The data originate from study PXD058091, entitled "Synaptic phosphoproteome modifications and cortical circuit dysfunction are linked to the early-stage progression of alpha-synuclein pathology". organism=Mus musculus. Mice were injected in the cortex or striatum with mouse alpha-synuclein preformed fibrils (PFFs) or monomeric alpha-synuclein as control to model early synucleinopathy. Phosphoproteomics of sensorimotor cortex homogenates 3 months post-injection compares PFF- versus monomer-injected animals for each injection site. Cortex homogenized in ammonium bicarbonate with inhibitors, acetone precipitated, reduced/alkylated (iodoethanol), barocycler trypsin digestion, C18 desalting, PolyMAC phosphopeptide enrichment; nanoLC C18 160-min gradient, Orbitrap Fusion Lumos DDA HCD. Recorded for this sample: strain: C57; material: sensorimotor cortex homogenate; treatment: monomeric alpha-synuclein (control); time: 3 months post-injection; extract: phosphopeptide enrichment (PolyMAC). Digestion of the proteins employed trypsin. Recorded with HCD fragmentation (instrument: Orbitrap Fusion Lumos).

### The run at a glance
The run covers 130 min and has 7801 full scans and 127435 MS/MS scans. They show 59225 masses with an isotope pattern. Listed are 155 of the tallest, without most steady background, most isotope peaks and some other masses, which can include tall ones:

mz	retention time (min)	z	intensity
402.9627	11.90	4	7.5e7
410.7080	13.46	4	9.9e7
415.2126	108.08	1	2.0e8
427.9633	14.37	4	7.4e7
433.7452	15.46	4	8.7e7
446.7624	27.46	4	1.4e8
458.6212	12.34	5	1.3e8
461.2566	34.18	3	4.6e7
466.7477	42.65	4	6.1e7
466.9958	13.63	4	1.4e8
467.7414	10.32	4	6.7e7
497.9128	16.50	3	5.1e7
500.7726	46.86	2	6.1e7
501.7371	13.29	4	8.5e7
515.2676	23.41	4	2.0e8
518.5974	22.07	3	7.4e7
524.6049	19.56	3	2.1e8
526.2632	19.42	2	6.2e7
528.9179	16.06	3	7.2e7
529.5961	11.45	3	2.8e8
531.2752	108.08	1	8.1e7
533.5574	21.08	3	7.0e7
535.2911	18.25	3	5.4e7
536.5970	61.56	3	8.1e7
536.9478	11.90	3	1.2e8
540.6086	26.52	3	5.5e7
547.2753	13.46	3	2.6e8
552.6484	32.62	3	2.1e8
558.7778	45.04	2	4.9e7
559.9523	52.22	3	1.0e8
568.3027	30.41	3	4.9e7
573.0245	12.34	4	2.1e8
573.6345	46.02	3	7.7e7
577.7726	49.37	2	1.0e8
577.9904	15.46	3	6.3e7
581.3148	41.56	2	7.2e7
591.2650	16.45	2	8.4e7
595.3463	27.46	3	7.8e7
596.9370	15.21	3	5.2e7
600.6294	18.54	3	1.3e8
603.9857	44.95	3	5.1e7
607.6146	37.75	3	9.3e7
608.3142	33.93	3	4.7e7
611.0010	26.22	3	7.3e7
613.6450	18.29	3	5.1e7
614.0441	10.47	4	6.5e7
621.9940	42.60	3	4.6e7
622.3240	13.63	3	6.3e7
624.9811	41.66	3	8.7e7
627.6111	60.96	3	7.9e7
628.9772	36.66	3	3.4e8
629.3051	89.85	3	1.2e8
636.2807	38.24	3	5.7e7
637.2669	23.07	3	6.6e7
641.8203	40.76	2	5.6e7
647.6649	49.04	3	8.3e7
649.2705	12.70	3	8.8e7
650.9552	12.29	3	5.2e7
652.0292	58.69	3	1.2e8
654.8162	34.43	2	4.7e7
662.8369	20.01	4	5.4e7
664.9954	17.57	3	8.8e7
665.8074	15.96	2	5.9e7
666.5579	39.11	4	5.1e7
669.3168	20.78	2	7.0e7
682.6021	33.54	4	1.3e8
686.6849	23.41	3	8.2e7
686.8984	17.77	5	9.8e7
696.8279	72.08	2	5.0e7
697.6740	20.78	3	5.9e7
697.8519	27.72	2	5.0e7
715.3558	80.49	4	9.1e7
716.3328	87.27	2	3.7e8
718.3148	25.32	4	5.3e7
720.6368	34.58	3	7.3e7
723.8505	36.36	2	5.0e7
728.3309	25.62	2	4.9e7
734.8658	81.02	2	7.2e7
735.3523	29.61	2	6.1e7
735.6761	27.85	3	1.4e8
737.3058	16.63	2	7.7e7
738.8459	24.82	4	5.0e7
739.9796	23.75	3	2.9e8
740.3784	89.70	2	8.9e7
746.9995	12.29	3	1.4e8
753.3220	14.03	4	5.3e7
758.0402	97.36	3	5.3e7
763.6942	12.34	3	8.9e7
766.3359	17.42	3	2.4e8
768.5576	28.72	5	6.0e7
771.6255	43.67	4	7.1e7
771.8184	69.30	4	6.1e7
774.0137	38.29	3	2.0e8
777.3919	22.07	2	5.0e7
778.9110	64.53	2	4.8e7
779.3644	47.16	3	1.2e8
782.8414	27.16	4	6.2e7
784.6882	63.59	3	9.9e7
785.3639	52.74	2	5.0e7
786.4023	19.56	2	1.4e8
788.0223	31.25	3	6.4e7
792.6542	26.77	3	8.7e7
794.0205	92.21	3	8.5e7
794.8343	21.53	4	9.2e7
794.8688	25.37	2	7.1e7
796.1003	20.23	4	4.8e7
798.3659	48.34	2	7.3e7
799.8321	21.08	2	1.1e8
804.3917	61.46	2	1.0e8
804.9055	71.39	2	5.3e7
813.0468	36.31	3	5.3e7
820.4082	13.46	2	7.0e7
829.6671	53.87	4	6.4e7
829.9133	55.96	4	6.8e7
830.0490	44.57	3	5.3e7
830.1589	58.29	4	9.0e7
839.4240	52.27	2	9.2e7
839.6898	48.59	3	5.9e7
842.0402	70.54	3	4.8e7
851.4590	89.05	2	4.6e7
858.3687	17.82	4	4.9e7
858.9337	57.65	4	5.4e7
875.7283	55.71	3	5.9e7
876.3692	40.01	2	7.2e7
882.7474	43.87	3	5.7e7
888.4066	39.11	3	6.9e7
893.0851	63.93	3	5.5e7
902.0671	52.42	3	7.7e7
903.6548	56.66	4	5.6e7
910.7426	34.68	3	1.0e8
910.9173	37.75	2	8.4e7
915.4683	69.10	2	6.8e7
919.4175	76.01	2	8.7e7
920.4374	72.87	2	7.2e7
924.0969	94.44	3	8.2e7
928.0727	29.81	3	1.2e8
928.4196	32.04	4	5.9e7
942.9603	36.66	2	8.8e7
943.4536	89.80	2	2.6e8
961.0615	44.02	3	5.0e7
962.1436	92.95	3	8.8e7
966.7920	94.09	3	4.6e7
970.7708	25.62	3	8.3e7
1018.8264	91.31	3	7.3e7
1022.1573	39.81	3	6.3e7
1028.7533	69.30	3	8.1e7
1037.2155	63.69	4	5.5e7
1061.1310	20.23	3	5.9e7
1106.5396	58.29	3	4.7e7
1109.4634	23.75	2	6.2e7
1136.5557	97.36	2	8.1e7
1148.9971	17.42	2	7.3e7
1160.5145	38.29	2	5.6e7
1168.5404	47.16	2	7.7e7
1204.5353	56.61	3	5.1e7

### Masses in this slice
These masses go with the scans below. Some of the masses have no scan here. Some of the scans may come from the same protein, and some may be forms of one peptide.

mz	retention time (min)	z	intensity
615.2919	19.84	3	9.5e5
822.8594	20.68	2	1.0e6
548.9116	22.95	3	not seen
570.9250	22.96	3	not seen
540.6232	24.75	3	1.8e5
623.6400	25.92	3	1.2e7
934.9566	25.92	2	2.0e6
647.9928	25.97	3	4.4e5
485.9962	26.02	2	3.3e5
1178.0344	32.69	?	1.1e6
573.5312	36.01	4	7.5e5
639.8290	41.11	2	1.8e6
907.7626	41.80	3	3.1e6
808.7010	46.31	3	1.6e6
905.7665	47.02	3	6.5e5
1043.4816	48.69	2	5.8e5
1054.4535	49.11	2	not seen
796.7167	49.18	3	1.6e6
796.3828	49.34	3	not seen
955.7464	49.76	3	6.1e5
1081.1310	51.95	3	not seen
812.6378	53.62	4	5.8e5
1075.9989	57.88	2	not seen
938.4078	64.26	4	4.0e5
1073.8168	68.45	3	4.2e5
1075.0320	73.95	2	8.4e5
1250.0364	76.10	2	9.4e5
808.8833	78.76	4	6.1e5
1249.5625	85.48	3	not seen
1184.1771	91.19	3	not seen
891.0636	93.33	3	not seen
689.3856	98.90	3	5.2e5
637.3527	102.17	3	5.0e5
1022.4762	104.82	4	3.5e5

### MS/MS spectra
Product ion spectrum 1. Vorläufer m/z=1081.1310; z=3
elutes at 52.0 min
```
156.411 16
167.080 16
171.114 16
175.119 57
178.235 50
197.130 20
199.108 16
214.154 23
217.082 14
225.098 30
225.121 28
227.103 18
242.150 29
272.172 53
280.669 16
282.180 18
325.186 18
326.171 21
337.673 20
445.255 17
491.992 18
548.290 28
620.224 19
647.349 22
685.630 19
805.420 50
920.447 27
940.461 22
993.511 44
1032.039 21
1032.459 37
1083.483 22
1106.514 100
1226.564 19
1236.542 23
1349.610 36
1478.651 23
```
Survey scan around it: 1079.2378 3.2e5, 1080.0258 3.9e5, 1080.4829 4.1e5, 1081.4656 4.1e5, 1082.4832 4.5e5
Annotated peaks:
175.12,y(1) +R
548.29,y(4) +LME
647.35,y(5) +V
805.42,y(7) +SA
920.45,y(8) +D
1106.51,y(10) +GE
1349.61,y(12) +NE
1478.65,y(13) +E
242.15,b(2) +QL
1032.46,y(9)-NH3
225.12,b(2)-NH3
325.19,b(3)-H2O
326.17,b(3)-NH3
214.15,a(2)
171.11,internal AV
199.11,internal TP
217.08,internal SE
227.10,internal PE
Interpretation: QLTPPEGS[Phospho]SKSEQDQAENEGEDSAVLMER (outside chance); else QLTPPEGSS[Phospho]KSEQDQAENEGEDSAVLMER (outside chance); else QLTPPEGSSKS[Phospho]EQDQAENEGEDSAVLMER (outside chance); else QLT[Phospho]PPEGSSKSEQDQAENEGEDSAVLMER (outside chance)
The doubt is over which residue is modified.

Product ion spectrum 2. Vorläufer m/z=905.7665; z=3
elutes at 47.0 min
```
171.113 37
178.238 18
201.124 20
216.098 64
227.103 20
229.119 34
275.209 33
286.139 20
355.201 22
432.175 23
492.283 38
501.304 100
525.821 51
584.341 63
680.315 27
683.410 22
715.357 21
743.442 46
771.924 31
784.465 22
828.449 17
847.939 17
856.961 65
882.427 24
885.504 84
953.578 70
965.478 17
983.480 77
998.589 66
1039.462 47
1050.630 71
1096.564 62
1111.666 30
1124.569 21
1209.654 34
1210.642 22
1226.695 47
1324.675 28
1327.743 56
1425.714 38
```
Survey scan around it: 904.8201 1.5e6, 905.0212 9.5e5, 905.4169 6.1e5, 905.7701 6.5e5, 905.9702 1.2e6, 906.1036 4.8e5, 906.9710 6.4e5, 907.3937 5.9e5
Annotated peaks:
743.44,y(6)
953.58,y(8) +PL
1050.63,y(9) +P
525.82,y(9)^2
229.12,b(2) +VE
1039.46,b(9)-H3PO4
201.12,a(2)
286.14,internal PTS
432.18,internal TSEN
Interpretation: VEMPRQNS[Phospho]DPTSENPPLPTRIEK (uncertain)

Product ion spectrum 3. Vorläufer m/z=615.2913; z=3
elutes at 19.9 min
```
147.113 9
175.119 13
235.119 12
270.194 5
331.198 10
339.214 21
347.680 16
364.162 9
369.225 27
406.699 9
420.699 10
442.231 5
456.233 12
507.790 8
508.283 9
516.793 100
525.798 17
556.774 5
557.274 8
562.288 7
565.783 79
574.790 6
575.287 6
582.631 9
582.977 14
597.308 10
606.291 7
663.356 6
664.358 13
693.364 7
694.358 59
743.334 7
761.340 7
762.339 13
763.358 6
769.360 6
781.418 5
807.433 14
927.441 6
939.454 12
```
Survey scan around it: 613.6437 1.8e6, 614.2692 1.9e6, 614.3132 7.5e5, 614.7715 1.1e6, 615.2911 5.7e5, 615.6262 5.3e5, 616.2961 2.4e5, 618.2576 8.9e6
Annotated peaks:
147.11,y(1) +K
331.20,y(3) +PS
597.31,y(5) +HE
694.36,y(6) +P
347.68,y(6)^2
807.43,y(7) +L
442.23,y(4)-H2O
743.33,b(8)-H3PO4
420.70,b(9)-H3PO4^2
939.45,b(10)-H3PO4
575.29,b(12)-H3PO4^2
582.63,precursor-H3PO4^3
364.16,internal PHE
Interpretation: ANSKSEGS[Phospho]PVLPHEPSK (favoured); else ANS[Phospho]KSEGSPVLPHEPSK (outside chance); else ANSKS[Phospho]EGSPVLPHEPSK (outside chance)
The doubt is over which residue is modified.

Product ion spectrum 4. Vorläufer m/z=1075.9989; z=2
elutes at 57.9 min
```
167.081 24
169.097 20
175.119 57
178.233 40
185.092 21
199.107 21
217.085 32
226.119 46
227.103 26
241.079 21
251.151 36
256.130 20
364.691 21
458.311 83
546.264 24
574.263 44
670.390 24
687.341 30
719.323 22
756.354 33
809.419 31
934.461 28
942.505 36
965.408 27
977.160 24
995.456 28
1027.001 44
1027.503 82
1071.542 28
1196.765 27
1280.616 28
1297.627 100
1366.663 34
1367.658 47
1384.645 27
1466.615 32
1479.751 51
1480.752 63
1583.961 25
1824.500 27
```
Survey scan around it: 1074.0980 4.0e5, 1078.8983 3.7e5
Annotated peaks:
175.12,y(1) +R
458.31,y(4) +ALV
670.39,y(6) +PD
942.51,y(9) +NSA
1071.54,y(10) +E
1297.63,y(12) +PE
574.26,b(5)
687.34,b(6) +L
1280.62,y(12)-NH3
1366.66,y(13)-H3PO4
1479.75,y(14)-H3PO4
169.10,b(2)-H2O
256.13,b(3)-H2O
756.35,b(7)-H3PO4
546.26,a(5)
1027.00,precursor-H3PO4^2
199.11,internal PE-CO
227.10,internal PE
251.15,internal HL
1027.50,precursor-H3PO4^2+i
1367.66,y(13)-H3PO4+i
1480.75,y(14)-H3PO4+i
Interpretation: SVSYHLS[Phospho]PEENSAPDALVR (probable)

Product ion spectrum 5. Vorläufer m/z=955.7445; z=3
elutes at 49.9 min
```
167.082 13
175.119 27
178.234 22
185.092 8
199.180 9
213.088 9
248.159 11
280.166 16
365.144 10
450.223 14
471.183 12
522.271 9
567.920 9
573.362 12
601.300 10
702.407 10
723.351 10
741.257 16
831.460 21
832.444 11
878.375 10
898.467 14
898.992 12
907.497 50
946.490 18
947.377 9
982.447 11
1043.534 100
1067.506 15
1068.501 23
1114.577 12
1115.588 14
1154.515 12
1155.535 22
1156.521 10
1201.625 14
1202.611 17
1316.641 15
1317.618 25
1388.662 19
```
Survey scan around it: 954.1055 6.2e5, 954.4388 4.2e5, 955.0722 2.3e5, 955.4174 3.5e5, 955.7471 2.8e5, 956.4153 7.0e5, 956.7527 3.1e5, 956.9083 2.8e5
Annotated peaks:
175.12,y(1) +R
573.36,y(5)
702.41,y(6) +E
831.46,y(7) +E
946.49,y(8) +D
1043.53,y(9) +P
522.27,y(9)^2
1114.58,y(10) +A
1201.63,y(11) +S
601.30,y(11)^2
1316.64,y(12) +D
741.26,b(6)
1115.59,y(10)+i
Interpretation: RSSS[Phospho]NESFSSNQSADSAPDEETLALR (outside chance); else RSS[Phospho]SNESFSSNQSADSAPDEETLALR (outside chance); else RS[Phospho]SSNESFSSNQSADSAPDEETLALR (outside chance)
The doubt is over which residue is modified.

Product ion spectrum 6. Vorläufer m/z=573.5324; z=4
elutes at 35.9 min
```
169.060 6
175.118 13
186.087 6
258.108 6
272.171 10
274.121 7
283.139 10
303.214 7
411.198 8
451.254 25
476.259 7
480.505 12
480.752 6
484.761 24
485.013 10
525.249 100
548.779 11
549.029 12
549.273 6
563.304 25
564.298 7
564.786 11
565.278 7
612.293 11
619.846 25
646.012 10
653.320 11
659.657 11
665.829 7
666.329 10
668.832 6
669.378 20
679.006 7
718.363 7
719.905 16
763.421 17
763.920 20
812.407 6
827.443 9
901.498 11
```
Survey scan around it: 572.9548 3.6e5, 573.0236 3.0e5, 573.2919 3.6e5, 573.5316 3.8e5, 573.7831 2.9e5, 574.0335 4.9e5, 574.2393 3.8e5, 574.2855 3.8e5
Annotated peaks:
175.12,y(1) +R
303.21,y(2) +K
612.29,y(9)^2
668.83,y(10)^2 +L
718.36,y(11)^2 +V
812.41,y(13)^2 +ST
258.11,b(3) +EGA
563.30,y(9)-H3PO4^2
619.85,y(10)-H3PO4^2
669.38,y(11)-H3PO4^2
719.91,y(12)-H3PO4^2
763.42,y(13)-H3PO4^2
827.44,y(14)-H3PO4^2
169.06,b(2)-H2O
283.14,internal PGQ
411.20,internal PGQQ
763.92,y(13)-H3PO4^2+i
Interpretation: EGAPGQQSTVLPREES[Phospho]LEKR (probable)

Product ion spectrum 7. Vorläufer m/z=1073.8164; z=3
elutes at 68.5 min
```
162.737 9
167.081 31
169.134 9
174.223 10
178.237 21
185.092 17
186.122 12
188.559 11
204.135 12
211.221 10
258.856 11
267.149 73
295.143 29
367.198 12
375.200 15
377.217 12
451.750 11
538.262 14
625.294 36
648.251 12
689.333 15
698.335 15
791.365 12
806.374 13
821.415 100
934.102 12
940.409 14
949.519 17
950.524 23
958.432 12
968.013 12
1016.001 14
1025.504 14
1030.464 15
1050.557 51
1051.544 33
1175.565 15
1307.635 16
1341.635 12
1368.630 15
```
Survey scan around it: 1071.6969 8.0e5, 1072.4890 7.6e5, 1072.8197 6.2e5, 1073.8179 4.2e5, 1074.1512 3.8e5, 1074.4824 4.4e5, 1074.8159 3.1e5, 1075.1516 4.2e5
Annotated peaks:
204.14,y(2) +GK
367.20,y(3) +Y
538.26,y(5) +GN
625.29,y(6) +S
821.42,y(8) +PV
949.52,y(9) +K
1050.56,y(10) +T
295.14,b(2) +FF
186.12,y(2)-H2O
267.15,a(2)
Interpretation: FFTTGSDSESESSLS[Phospho]GEELVTKPVSGNYGK (outside chance); else FFTTGSDSESESS[Phospho]LSGEELVTKPVSGNYGK (outside chance); else FFTTGS[Phospho]DSESESSLSGEELVTKPVSGNYGK (outside chance); else FFTTGSDS[Phospho]ESESSLSGEELVTKPVSGNYGK (outside chance)
The doubt is over which residue is modified.

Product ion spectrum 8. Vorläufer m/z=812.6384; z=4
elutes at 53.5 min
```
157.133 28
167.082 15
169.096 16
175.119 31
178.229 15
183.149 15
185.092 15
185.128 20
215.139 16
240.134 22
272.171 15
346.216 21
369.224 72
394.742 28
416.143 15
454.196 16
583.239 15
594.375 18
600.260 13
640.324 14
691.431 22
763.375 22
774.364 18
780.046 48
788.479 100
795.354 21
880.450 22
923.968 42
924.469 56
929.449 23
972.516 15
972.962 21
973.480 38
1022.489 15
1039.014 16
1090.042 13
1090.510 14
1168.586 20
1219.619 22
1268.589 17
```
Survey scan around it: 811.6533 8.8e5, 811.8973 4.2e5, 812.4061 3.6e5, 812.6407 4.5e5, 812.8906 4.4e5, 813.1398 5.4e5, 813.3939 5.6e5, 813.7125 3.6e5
Annotated peaks:
175.12,y(1) +R
272.17,y(2) +P
369.22,y(3) +P
594.38,y(5) +PK
691.43,y(6) +P
346.22,y(6)^2
788.48,y(7) +P
394.74,y(7)^2
929.45,y(16)^2
972.96,y(17)^2 +S
1022.49,y(18)^2 +V
185.13,b(2) +IA
600.26,b(6)
972.52,y(9)-H3PO4
880.45,y(16)-H3PO4^2
923.97,y(17)-H3PO4^2
1039.01,y(19)-H3PO4^2
1168.59,y(22)-H3PO4^2
454.20,b(5)-NH3
583.24,b(6)-NH3
157.13,a(2)
215.14,internal IT
416.14,internal DGNE
924.47,y(17)-H3PO4^2+i
Interpretation: IADGNEITTGTMVSSIDSEKQDS[Phospho]PPPKPPR (favoured); else IADGNEITTGTMVSSIDS[Phospho]EKQDSPPPKPPR (outside chance); else IADGNEITTGTMVSS[Phospho]IDSEKQDSPPPKPPR (outside chance)
The doubt is over which residue is modified.

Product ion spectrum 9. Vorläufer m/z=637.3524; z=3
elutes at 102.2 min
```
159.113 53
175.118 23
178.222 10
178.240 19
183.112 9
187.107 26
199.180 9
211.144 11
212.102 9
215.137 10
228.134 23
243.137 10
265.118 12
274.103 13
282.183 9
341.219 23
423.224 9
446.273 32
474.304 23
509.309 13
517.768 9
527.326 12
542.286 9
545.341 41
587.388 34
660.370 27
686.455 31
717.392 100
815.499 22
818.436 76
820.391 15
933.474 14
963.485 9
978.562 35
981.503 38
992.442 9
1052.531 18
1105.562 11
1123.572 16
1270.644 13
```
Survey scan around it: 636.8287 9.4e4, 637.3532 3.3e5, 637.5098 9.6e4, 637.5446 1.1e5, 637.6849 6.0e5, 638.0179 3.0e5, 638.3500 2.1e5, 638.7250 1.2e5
Annotated peaks:
175.12,y(1) +R
446.27,y(4) +SAL
545.34,y(5) +V
660.37,y(6) +D
717.39,y(7) +G
818.44,y(8) +T
981.50,y(9) +Y
1052.53,y(10) +A
1123.57,y(11) +A
1270.64,y(12) +F
187.11,b(2) +SV
527.33,b(5) +INL
963.49,y(9)-H2O
517.77,y(10)-H2O^2
1105.56,y(11)-H2O
282.18,b(3)-H2O
509.31,b(5)-H2O
159.11,a(2)
228.13,internal IN
265.12,internal YT
274.10,internal TGD
341.22,internal INL
Interpretation: SVINLLFAAYTGDVSALR (secure)

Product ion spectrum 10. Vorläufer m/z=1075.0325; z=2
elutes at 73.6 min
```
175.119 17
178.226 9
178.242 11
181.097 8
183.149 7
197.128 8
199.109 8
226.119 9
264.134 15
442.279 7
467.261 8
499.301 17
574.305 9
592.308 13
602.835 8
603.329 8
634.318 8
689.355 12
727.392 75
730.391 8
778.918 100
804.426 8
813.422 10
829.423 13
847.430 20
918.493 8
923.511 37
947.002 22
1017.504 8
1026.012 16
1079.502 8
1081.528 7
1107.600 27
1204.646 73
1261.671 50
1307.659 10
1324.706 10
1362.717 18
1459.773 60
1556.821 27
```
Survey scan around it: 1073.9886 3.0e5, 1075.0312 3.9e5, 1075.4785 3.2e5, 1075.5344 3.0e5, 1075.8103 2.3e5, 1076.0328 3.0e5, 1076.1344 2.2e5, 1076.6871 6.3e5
Annotated peaks:
175.12,y(1) +R
442.28,y(4) +PAV
499.30,y(5) +G
727.39,y(7) +PM
923.51,y(9) +PV
1107.60,y(11) +PS
1204.65,y(12) +P
602.84,y(12)^2
1261.67,y(13) +G
1362.72,y(14) +T
1459.77,y(15) +P
730.39,y(15)^2
1556.82,y(16) +P
778.92,y(16)^2
813.42,y(17)-H3PO4^2
918.49,y(19)-H3PO4^2
947.00,y(20)-H3PO4^2
592.31,b(7)-H3PO4
689.36,b(8)-H3PO4
847.43,b(10)-H3PO4
1324.71,b(15)-H3PO4
181.10,internal PT-H2O
197.13,internal PV
199.11,internal PT
226.12,internal GPA
Interpretation: ASGPLS[Phospho]PPTGPPSPVPMGPAVR (secure)

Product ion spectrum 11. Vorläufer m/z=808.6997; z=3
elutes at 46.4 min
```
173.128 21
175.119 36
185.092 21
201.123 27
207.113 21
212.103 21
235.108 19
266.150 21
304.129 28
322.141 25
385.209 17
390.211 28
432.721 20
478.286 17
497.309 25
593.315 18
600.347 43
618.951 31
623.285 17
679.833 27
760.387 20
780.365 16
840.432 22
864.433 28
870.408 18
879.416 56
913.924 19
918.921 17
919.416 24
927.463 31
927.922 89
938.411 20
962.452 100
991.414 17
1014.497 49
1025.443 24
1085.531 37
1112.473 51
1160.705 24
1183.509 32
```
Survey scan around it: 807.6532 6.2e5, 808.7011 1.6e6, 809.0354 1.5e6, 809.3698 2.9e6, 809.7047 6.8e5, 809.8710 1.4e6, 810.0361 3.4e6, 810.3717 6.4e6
Annotated peaks:
175.12,y(1) +R
478.29,y(3) +FR
593.32,y(4) +D
864.43,y(7) +GVD
432.72,y(7)^2
623.29,y(10)^2 +HED
679.83,y(11)^2 +L
780.37,y(13)^2 +NS
879.42,y(15)^2 +PT
201.12,b(2) +LS
870.41,y(15)-H2O^2
913.92,y(16)-H3PO4^2
962.45,y(17)-H3PO4^2
385.21,b(4)-H2O
173.13,a(2)
Interpretation: LSTTPS[Phospho]PTNSLHEDGVDDFRR (probable)

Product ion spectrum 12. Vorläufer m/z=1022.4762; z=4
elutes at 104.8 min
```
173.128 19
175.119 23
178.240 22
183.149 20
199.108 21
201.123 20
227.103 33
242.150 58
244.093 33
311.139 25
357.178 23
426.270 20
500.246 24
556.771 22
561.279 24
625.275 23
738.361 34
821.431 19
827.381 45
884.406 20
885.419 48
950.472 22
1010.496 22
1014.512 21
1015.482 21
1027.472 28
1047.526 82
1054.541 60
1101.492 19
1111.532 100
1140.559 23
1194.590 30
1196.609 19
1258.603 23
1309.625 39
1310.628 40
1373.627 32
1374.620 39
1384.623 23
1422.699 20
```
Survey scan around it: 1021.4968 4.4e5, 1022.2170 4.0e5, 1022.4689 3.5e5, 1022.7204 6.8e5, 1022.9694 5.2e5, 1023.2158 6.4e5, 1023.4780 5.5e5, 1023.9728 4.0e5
Annotated peaks:
175.12,y(1) +R
625.28,y(5)
738.36,y(6) +L
885.42,y(7) +F
1111.53,y(9) +PE
1258.60,y(10) +F
1373.63,y(11) +D
201.12,b(2) +SL
500.25,b(5) +GQN
827.38,b(8) +PTE
1027.47,b(10) +AE
1140.56,b(11) +L
173.13,a(2)
357.18,internal NEI
1374.62,y(11)+i
Interpretation: SLGQNPTEAELQGM[Oxidation]VNEIDKDGNGTVDFPEFLTMMSR (probable)

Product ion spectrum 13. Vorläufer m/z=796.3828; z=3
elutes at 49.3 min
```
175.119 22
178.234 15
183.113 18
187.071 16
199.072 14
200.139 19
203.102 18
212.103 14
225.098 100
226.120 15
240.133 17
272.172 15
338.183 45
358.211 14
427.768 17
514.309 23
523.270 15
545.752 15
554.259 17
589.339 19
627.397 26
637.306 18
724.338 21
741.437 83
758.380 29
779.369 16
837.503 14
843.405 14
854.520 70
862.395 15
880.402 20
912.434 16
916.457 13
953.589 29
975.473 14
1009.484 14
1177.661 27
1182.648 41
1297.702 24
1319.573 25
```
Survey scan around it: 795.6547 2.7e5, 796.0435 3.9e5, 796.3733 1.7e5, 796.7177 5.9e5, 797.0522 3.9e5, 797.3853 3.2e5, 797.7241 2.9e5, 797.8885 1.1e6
Annotated peaks:
358.21,y(3) +PNK
514.31,y(4) +R
627.40,y(5) +L
741.44,y(6) +N
854.52,y(7) +I
427.77,y(7)^2
953.59,y(8) +V
225.10,b(2) +SH
338.18,b(3) +L
637.31,b(6) +GQN
724.34,b(7) +S
837.50,y(7)-NH3
554.26,b(11)-H3PO4^2
212.10,internal PN
Interpretation: SHLGQNSSS[Phospho]LNGGDVINLRPNK (uncertain); else SHLGQNSS[Phospho]SLNGGDVINLRPNK (outside chance); else SHLGQNS[Phospho]SSLNGGDVINLRPNK (outside chance)
The doubt is over which residue is modified.

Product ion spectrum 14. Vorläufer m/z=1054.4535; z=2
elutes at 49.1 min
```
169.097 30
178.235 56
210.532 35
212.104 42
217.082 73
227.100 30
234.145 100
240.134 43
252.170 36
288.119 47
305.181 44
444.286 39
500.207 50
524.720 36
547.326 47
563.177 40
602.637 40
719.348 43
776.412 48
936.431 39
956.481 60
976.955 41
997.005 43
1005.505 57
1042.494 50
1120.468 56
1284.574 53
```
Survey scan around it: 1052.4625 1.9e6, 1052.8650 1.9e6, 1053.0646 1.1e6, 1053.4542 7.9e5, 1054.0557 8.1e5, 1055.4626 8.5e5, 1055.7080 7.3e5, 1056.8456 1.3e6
Annotated peaks:
234.15,y(2) +SK
305.18,y(3) +A
217.08,b(2) +SE
288.12,b(3) +A
Interpretation: SEAENES[Phospho]KPQT[Phospho]EGKKASK (uncertain)

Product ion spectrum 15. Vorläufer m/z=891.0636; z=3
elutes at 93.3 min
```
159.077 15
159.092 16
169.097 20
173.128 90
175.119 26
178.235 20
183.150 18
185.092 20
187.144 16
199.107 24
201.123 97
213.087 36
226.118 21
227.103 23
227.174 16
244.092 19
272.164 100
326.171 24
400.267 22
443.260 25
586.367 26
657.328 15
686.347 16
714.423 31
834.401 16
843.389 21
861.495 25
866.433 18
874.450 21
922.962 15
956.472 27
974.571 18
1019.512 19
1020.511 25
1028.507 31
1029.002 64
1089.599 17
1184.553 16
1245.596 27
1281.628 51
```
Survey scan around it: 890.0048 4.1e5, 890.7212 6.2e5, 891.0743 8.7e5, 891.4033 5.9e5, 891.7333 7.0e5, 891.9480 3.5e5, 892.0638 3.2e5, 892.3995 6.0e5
Annotated peaks:
175.12,y(1) +R
400.27,y(3) +KP
586.37,y(5) +SV
714.42,y(6) +Q
861.50,y(7) +F
974.57,y(8) +L
1089.60,y(9) +D
201.12,b(2) +SL
272.16,b(3) +A
173.13,a(2)
326.17,internal PDL
443.26,internal QSVK
Interpretation: SLAFPDLS[Phospho]EGSS[Phospho]TEDLFQSVKPR selected as M+1 (outside chance); else SLAFPDLS[Phospho]EGS[Phospho]STEDLFQSVKPR selected as M+1 (outside chance); else SLAFPDLSEGS[Phospho]S[Phospho]TEDLFQSVKPR selected as M+1 (outside chance); else SLAFPDLS[Phospho]EGSST[Phospho]EDLFQSVKPR selected as M+1 (outside chance)
The doubt is over which residue is modified.

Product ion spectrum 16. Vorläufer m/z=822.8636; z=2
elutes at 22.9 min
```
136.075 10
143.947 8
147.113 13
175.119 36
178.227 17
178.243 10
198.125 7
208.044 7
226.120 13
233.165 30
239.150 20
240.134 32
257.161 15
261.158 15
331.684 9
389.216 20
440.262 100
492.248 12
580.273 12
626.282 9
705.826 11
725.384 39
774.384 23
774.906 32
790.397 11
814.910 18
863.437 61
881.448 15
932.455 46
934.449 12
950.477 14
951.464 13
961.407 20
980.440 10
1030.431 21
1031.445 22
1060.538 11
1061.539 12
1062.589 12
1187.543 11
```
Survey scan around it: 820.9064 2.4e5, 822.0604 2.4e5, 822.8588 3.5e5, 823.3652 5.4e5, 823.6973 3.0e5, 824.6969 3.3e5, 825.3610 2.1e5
Annotated peaks:
175.12,y(1) +R
440.26,y(4) +PPA
961.41,y(8)
261.16,b(2) +FL
389.22,b(3) +Q
863.44,y(8)-H3PO4
1030.43,y(9)-H3PO4
233.17,a(2)
Interpretation: FLQKS[Phospho]PEQS[Phospho]PPAR (secure)

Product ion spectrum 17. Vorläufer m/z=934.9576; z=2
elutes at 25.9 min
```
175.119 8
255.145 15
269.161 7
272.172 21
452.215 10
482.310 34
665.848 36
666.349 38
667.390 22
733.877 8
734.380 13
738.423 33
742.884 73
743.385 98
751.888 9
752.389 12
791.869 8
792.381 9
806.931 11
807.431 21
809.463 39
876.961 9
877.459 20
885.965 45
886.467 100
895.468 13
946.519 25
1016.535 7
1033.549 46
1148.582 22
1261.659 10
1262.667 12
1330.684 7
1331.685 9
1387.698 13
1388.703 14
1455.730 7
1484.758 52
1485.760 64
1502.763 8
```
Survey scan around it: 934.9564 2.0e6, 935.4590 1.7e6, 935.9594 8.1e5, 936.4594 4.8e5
Annotated peaks:
175.12,y(1) +R
272.17,y(2) +P
482.31,y(4) +PL
667.39,y(6) +GQ
738.42,y(7) +A
809.46,y(8) +A
946.52,y(9) +H
1033.55,y(10) +S
1148.58,y(11) +D
1261.66,y(12) +L
791.87,y(15)^2 +PGS[Phospho]
255.15,y(2)-NH3
1016.54,y(10)-NH3
1330.68,y(13)-H3PO4
665.85,y(13)-H3PO4^2
1387.70,y(14)-H3PO4
1484.76,y(15)-H3PO4
742.88,y(15)-H3PO4^2
806.93,y(16)-H3PO4^2
269.16,b(3)-H2O
885.97,precursor-H3PO4^2
666.35,y(13)-H3PO4^2+i
743.39,y(15)-H3PO4^2+i
807.43,y(16)-H3PO4^2+i
1262.67,y(12)+i
1331.69,y(13)-H3PO4+i
1388.70,y(14)-H3PO4+i
1485.76,y(15)-H3PO4+i
Interpretation: GTKPGS[Phospho]LDSHAAGQPLPR (secure)

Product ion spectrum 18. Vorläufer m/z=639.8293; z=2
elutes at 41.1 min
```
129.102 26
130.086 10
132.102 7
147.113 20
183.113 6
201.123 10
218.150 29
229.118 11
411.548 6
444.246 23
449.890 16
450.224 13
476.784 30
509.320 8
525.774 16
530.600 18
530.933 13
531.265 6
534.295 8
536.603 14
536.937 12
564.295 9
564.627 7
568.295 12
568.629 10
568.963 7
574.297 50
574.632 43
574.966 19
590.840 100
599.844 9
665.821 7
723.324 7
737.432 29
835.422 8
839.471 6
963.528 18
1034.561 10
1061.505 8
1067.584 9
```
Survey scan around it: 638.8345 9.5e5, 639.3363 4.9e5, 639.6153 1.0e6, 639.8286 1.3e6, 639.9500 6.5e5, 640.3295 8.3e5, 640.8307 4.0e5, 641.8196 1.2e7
Annotated peaks:
147.11,y(1) +K
218.15,y(2) +A
444.25,y(4) +PE
525.77,y(9)^2
229.12,b(2) +ID
835.42,b(7)
1061.51,b(9) +PE
129.10,y(1)-H2O
130.09,y(1)-NH3
839.47,y(8)-H3PO4
476.78,y(9)-H3PO4^2
1067.58,y(10)-H3PO4
534.30,y(10)-H3PO4^2
737.43,b(7)-H3PO4
963.53,b(9)-H3PO4
1034.56,b(10)-H3PO4
201.12,a(2)
590.84,precursor-H3PO4^2
Interpretation: IDIGRLS[Phospho]PEAK (secure)

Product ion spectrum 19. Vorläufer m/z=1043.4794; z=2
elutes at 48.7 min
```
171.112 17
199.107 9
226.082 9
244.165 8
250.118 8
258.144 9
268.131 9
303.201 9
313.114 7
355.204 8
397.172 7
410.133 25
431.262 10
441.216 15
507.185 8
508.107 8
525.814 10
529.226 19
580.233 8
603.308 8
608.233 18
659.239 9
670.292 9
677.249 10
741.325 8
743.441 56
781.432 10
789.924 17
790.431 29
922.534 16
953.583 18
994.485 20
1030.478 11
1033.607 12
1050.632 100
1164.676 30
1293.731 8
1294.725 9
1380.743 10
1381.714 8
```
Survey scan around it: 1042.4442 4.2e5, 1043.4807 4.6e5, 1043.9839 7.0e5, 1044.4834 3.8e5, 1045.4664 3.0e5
Annotated peaks:
743.44,y(6)
953.58,y(8) +PL
1050.63,y(9) +P
525.81,y(9)^2
1164.68,y(10) +N
1293.73,y(11) +E
1380.74,y(12) +S
789.92,y(14)^2 +PT
226.08,b(2) +[Gln->pyro-Glu]-QN
508.11,b(4) +S[Phospho]D
258.14,y(2)-H2O
1033.61,y(9)-NH3
410.13,b(4)-H3PO4
507.19,b(5)-H3PO4
608.23,b(6)-H3PO4
994.49,precursor-H3PO4^2
171.11,internal PT-CO
199.11,internal PT
529.23,internal PTSEN
790.43,y(14)^2+i
1294.73,y(11)+i
Interpretation: [Gln->pyro-Glu]-QNS[Phospho]DPTSENPPLPTRIEK (secure)

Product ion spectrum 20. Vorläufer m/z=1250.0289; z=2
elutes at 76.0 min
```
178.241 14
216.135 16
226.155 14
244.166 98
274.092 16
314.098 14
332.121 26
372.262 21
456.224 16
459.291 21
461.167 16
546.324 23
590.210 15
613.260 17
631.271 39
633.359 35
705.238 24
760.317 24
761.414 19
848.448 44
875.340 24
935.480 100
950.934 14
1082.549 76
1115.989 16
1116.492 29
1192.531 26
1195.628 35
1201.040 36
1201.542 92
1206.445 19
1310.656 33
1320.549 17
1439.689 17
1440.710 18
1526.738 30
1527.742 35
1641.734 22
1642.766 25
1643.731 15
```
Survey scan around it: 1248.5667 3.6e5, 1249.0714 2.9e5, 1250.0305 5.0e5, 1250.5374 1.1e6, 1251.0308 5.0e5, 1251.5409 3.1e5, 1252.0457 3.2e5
Annotated peaks:
244.17,y(2) +PK
372.26,y(3) +K
459.29,y(4) +S
546.32,y(5) +S
633.36,y(6) +S
761.41,y(7) +Q
848.45,y(8) +S
935.48,y(9) +S
1082.55,y(10) +F
1195.63,y(11) +L
1310.66,y(12) +D
1439.69,y(13) +E
1526.74,y(14) +S
226.16,y(2)-H2O
1115.99,y(20)-H3PO4^2
631.27,b(6)-H3PO4
760.32,b(7)-H3PO4
875.34,b(8)-H3PO4
1206.45,b(11)-H3PO4
1201.04,precursor-H3PO4^2
216.14,internal SK
1116.49,y(20)-H3PO4^2+i
1201.54,precursor-H3PO4^2+i
1527.74,y(14)+i
Interpretation: GLFS[Phospho]DEEDSEDLFSSQSSSKPK (secure)

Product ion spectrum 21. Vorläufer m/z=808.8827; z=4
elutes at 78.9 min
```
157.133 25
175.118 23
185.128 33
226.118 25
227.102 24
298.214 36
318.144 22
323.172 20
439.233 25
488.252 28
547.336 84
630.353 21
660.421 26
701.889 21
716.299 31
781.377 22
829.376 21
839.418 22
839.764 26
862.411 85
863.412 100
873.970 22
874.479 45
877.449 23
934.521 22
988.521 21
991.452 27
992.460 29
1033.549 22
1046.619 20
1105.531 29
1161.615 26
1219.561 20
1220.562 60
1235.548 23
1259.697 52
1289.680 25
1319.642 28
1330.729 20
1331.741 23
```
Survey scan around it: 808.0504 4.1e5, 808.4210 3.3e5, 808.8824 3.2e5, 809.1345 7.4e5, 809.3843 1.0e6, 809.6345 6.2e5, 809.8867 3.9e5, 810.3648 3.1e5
Annotated peaks:
934.52,y(8)
1259.70,y(11) +PEV
630.35,y(11)^2
1330.73,y(12) +A
873.97,y(16)^2
716.30,b(7)
829.38,b(8) +L
874.48,y(16)^2+i
1331.74,y(12)+i
Interpretation: MEDPGSVLSTAC[Carbamidomethyl]GT[Phospho]PGYVAPEVLAQKPYSK (uncertain); else MEDPGSVLS[Phospho]TAC[Carbamidomethyl]GTPGYVAPEVLAQKPYSK (outside chance); else MEDPGSVLST[Phospho]AC[Carbamidomethyl]GTPGYVAPEVLAQKPYSK (outside chance)
The doubt is over which residue is modified.

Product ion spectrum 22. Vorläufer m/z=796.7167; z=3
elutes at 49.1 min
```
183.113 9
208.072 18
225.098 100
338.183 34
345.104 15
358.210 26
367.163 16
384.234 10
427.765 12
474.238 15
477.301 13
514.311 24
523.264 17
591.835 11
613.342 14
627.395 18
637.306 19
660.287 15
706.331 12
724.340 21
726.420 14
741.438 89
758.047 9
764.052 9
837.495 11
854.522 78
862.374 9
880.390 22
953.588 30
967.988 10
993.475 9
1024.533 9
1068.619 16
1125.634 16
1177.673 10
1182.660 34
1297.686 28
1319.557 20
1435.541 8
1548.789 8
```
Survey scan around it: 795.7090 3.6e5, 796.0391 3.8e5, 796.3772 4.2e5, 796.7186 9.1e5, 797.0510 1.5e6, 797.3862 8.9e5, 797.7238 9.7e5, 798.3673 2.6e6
Annotated peaks:
358.21,y(3) +PNK
514.31,y(4) +R
627.40,y(5) +L
741.44,y(6) +N
854.52,y(7) +I
427.77,y(7)^2
953.59,y(8) +V
477.30,y(8)^2
1068.62,y(9) +D
1125.63,y(10) +G
1182.66,y(11) +G
591.84,y(11)^2
1297.69,y(12) +N[Deamidated]
225.10,b(2) +SH
338.18,b(3) +L
523.26,b(5) +GQ
637.31,b(6) +N
724.34,b(7) +S
1435.54,b(14)
837.50,y(7)-NH3
706.33,b(7)-H2O
880.39,b(9)-H3PO4
993.48,b(10)-H3PO4
764.05,precursor-H3PO4^3
345.10,internal N[Deamidated]GGD
384.23,internal NLR
Interpretation: SHLGQNSSS[Phospho]LN[Deamidated]GGDVINLRPNK (probable)

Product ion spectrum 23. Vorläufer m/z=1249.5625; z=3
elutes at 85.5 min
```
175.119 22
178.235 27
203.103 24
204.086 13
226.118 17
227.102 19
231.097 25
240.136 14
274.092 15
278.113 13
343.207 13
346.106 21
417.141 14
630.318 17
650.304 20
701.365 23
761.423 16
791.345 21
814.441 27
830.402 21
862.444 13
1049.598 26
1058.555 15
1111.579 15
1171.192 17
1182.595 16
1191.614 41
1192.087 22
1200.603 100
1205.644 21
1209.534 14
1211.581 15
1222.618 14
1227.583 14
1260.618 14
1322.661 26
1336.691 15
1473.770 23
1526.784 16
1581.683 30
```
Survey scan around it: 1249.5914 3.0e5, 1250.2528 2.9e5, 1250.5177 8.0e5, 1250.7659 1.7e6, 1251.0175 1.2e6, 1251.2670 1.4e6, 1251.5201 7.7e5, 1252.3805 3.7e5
Annotated peaks:
175.12,y(1) +R
630.32,y(5)
701.37,y(6) +A
830.40,y(7) +E
1111.58,y(10) +PAL
1322.66,y(12) +PN
1200.60,b(12)
1182.60,b(12)-H2O
Interpretation: GFPELALGTQDAGSEGAADDVAPSS[Phospho]PNPALEAPTQER selected as M+1 (uncertain); else GFPELALGTQDAGSEGAADDVAPS[Phospho]SPNPALEAPTQER selected as M+1 (outside chance)
The doubt is over which residue is modified.

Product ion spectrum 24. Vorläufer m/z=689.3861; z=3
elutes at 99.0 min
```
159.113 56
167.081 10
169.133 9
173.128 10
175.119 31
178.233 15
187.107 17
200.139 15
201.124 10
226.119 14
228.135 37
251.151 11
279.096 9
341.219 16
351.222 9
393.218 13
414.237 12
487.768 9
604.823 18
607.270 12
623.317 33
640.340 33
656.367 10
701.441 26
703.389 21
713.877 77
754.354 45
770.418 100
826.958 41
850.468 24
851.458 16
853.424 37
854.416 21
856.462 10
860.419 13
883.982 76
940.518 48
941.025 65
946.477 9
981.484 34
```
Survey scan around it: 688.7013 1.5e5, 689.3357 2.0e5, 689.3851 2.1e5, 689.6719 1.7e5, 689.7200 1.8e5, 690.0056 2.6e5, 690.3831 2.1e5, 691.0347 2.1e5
Against scan 9, the neutral mass is about 156.10 Da heavier. Shared peaks include scan 9's b(2) and y(1). Moved by the same mass: scan 9's y(5) to 701.44 (y(6) here).
Annotated peaks:
175.12,y(1) +R
701.44,y(6)
351.22,y(6)^2
487.77,y(9)^2 +TGD
604.82,y(11)^2 +AY
640.34,y(12)^2 +A
713.88,y(13)^2 +F
770.42,y(14)^2 +L
826.96,y(15)^2 +L
883.98,y(16)^2 +N
940.52,y(17)^2 +I
187.11,b(2) +SV
414.24,b(4) +IN
856.46,y(8)-NH3
159.11,a(2)
200.14,internal IN-CO
228.14,internal IN
341.22,internal INL
941.03,y(17)^2+i
Interpretation: SVINLLFAAYTGDVSALRR (secure)
Probably co-isolated: YTSALTYDAVQVMTEAFR [z=3] - y(5) 623.32, y(6) 754.35, y(7) 853.42, y(8) 981.48

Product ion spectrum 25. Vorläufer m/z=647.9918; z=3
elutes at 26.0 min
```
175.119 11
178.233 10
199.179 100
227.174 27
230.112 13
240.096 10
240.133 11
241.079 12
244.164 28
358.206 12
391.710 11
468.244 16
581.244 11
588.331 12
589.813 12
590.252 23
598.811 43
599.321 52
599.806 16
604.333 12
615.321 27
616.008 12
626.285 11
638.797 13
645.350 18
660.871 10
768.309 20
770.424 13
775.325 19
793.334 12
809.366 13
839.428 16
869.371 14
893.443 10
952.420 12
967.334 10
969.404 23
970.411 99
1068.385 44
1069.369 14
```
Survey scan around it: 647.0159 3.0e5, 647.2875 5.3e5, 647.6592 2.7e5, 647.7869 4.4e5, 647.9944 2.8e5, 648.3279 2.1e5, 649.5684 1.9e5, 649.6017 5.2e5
Annotated peaks:
588.33,y(6)
645.35,y(7) +G
391.71,y(8)^2 +H
839.43,y(9) +G
660.87,y(14)^2
468.24,y(10)-NH3^2
599.81,b(12)-H3PO4^2
Interpretation: KTHSS[Phospho]PALSLGHGPVTGSK selected as M+1 (uncertain); else KTHS[Phospho]SPALSLGHGPVTGSK selected as M+1 (outside chance); else KT[Phospho]HSSPALSLGHGPVTGSK selected as M+1 (outside chance); else KTHSSPALS[Phospho]LGHGPVTGSK selected as M+1 (outside chance)
The doubt is over which residue is modified.

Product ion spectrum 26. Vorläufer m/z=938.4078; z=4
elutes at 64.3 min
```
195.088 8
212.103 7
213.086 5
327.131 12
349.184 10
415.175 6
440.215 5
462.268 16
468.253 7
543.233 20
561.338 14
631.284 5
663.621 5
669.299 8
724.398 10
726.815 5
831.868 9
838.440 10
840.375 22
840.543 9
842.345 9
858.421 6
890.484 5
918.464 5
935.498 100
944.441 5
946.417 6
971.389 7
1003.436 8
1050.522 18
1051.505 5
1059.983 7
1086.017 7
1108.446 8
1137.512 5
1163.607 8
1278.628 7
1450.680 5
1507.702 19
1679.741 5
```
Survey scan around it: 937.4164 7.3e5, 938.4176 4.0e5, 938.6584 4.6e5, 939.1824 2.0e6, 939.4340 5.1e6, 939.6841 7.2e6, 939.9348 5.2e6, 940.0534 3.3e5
Annotated peaks:
858.42,y(17)^2
944.44,y(19)^2 +GD
1086.02,y(22)^2 +GPE
Interpretation: ARDS[Phospho]PEAGAGLGN[Deamidated]GDMGPEGDLGATGGC[Carbamidomethyl]DGELGSPLRR (outside chance); else ARDS[Phospho]PEAGAGLGNGDMGPEGDLGATGGC[Carbamidomethyl]DGELGSPLRR selected as M+1 (outside chance)
The extra dalton could be deamidation or an isotope peak.

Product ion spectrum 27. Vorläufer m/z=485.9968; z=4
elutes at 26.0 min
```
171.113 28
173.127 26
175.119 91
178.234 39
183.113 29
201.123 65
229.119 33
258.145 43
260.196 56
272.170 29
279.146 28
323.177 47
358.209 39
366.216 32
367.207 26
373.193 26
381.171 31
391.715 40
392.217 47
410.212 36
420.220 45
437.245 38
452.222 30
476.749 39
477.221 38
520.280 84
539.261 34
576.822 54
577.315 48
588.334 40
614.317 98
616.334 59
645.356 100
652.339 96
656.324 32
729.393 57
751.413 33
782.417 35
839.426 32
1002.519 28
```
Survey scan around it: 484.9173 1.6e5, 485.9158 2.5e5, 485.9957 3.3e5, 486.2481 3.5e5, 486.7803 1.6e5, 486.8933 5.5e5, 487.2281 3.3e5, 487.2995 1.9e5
Annotated peaks:
392.22,y(4)
588.33,y(6) +PV
645.36,y(7) +G
323.18,y(7)^2
782.42,y(8) +H
391.72,y(8)^2
839.43,y(9) +G
420.22,y(9)^2
520.28,y(11)^2 +SL
576.82,y(12)^2 +L
367.21,b(3) +KTH
258.15,internal SLG
Interpretation: KTHSS[Phospho]PALSLGHGPVTGSK (favoured); else KTHS[Phospho]SPALSLGHGPVTGSK (outside chance)
The doubt is over which residue is modified.

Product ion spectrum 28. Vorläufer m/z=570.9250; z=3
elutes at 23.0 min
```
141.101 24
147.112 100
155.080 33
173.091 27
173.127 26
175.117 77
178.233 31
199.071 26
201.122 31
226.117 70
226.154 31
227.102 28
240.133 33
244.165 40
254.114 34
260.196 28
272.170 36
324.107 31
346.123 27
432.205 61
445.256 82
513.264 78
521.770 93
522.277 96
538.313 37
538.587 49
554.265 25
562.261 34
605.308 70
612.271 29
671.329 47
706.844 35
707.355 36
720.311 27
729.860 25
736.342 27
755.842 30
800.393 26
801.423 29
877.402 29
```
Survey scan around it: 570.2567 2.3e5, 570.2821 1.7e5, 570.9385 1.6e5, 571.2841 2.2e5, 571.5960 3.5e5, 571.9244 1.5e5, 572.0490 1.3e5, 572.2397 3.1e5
Annotated peaks:
147.11,y(1) +K
260.20,y(2) +I
605.31,y(5) +SEE
801.42,y(7) +PV
720.31,y(12)^2
755.84,y(13)^2 +A
671.33,y(12)-H3PO4^2
706.84,y(13)-H3PO4^2
254.11,b(3)-H2O
173.09,a(2)
346.12,internal SEE
Interpretation: EAAADRES[Phospho]PVSEEIK (probable)

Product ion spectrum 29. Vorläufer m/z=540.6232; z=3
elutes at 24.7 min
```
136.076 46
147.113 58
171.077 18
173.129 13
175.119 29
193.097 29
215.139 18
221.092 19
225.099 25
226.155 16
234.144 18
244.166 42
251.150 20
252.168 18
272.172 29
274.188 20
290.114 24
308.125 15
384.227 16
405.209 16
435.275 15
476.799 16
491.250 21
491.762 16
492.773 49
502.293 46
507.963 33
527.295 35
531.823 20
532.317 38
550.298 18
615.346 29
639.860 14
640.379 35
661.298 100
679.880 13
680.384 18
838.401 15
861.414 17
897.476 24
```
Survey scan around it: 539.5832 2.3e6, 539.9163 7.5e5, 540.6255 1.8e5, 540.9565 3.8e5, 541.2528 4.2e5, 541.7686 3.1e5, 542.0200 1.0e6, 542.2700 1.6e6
Annotated peaks:
147.11,y(1) +K
244.17,y(2) +P
527.30,b(4)
640.38,b(5) +I
897.48,b(7) +QE
226.16,y(2)-H2O
384.23,y(4)-H3PO4
639.86,b(11)-H3PO4^2
507.96,precursor-H3PO4^3
Interpretation: IRQEIQELKAS[Phospho]PK (secure)

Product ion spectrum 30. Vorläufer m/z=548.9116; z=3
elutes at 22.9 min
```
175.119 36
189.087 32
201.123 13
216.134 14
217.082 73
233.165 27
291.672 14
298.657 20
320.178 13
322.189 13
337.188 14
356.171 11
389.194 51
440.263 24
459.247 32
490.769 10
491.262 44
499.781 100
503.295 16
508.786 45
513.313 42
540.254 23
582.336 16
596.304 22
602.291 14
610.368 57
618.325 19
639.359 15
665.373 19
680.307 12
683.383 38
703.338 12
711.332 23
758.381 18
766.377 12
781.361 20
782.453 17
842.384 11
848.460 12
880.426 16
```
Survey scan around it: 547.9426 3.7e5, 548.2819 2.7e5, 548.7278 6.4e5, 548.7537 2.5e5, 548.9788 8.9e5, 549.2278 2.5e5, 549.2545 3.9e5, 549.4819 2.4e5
Annotated peaks:
175.12,y(1) +R
440.26,y(4) +PPA
781.36,b(6)
766.38,y(7)-H3PO4
683.38,b(6)-H3PO4
233.17,a(2)
Interpretation: FLQKS[Phospho]PEQS[Phospho]PPAR (probable)

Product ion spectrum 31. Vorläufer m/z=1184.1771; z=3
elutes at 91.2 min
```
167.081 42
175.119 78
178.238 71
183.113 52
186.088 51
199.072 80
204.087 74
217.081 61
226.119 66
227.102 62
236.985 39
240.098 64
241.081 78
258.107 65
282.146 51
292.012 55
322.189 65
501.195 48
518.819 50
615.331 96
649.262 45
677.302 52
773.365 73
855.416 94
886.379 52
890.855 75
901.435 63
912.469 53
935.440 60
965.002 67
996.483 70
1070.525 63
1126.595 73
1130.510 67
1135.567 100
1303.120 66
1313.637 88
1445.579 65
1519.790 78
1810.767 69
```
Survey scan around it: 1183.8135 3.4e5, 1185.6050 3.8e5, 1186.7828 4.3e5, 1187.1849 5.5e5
Annotated peaks: none made
Interpretation: no confident match

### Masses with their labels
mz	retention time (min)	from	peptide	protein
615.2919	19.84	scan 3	ANSKSEGS[Phospho]PVLPHEPSK (site uncertain)	Tnik
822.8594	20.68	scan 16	FLQKS[Phospho]PEQS[Phospho]PPAR	Gpr155
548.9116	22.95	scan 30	FLQKS[Phospho]PEQS[Phospho]PPAR	Gpr155
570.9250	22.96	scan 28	EAAADRES[Phospho]PVSEEIK	Gpr155
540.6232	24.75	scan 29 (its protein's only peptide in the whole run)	IRQEIQELKAS[Phospho]PK	Vps11 (rests on one peptide)
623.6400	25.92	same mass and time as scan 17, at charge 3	GTKPGS[Phospho]LDSHAAGQPLPR	Plch2
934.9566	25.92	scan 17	GTKPGS[Phospho]LDSHAAGQPLPR	Plch2
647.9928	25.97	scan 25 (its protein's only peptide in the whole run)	KTHSS[Phospho]PALSLGHGPVTGSK selected as M+1 (site uncertain)	Psd2 (rests on one peptide)
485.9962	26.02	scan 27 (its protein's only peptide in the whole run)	KTHSS[Phospho]PALSLGHGPVTGSK (site uncertain)	Psd2 (rests on one peptide)
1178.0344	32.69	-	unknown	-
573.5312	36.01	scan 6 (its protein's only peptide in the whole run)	EGAPGQQSTVLPREES[Phospho]LEKR	Map7d2 (rests on one peptide)
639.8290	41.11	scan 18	IDIGRLS[Phospho]PEAK	Tsc2
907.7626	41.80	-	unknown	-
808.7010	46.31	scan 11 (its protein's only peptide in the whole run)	LSTTPS[Phospho]PTNSLHEDGVDDFRR	Tox4 (rests on one peptide)
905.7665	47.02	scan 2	VEMPRQNS[Phospho]DPTSENPPLPTRIEK (uncertain)	Tnik, if the peptide is right
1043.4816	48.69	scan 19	[Gln->pyro-Glu]-QNS[Phospho]DPTSENPPLPTRIEK	Tnik
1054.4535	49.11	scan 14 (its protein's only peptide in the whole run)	SEAENES[Phospho]KPQT[Phospho]EGKKASK (uncertain)	Snx19, if the peptide is right (rests on one peptide)
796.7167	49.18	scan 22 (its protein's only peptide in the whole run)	SHLGQNSSS[Phospho]LN[Deamidated]GGDVINLRPNK	Rab23 (rests on one peptide)
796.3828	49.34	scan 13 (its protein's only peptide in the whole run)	SHLGQNSSS[Phospho]LNGGDVINLRPNK (site uncertain)	Rab23 (rests on one peptide)
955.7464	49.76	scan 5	RSSS[Phospho]NESFSSNQSADSAPDEETLALR (only a guess)	Kiaa0513, if the peptide is right
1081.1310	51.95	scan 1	QLTPPEGS[Phospho]SKSEQDQAENEGEDSAVLMER (site uncertain)	Eif3c
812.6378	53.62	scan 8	IADGNEITTGTMVSSIDSEKQDS[Phospho]PPPKPPR (site uncertain)	Ptpn12
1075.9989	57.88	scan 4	SVSYHLS[Phospho]PEENSAPDALVR	Ppp1r16a
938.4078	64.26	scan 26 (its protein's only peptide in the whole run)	ARDS[Phospho]PEAGAGLGN[Deamidated]GDMGPEGDLGATGGC[Carbamidomethyl]DGELGSPLRR (only a guess)	Psd2, if the peptide is right (rests on one peptide)
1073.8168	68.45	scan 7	FFTTGSDSESESSLS[Phospho]GEELVTKPVSGNYGK (only a guess)	Eif3c, if the peptide is right
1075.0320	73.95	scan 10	ASGPLS[Phospho]PPTGPPSPVPMGPAVR	Tsc2
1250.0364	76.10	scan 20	GLFS[Phospho]DEEDSEDLFSSQSSSKPK	Washc2
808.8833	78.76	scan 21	MEDPGSVLSTAC[Carbamidomethyl]GT[Phospho]PGYVAPEVLAQKPYSK (only a guess)	Camk1, if the peptide is right
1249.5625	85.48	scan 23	GFPELALGTQDAGSEGAADDVAPSS[Phospho]PNPALEAPTQER selected as M+1 (only a guess)	Plch2, if the peptide is right
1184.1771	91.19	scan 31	unknown	-
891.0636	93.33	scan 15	SLAFPDLS[Phospho]EGSS[Phospho]TEDLFQSVKPR selected as M+1 (only a guess)	Washc2, if the peptide is right
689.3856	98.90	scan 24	SVINLLFAAYTGDVSALRR	Gls
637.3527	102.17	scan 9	SVINLLFAAYTGDVSALR	Gls
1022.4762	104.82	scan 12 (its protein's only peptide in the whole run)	SLGQNPTEAELQGM[Oxidation]VNEIDKDGNGTVDFPEFLTMMSR	Calml3 (rests on one peptide)

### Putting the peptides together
- Scans 3 and 19: 2 peptides of Traf2 and NCK-interacting protein kinase (Tnik, P83510). These scans cover residues 609-626 and 733-749 of its 1323 residues. Scan 2 may belong here too.
- Scans 9 and 24: 2 peptides of Glutaminase kidney isoform, mitochondrial (Gls, D3Z7P3). These scans cover residues 558-576 of its 674 residues.
- Scans 10 and 18: 2 peptides of Tuberin (Tsc2, Q61037). These scans cover residues 659-680 and 1406-1416 of its 1814 residues.
- Scans 16, 28 and 30: 2 peptides of Lysosomal cholesterol signaling protein (Gpr155, A2AWR3). These scans cover residues 732-746 and 831-843 of its 868 residues.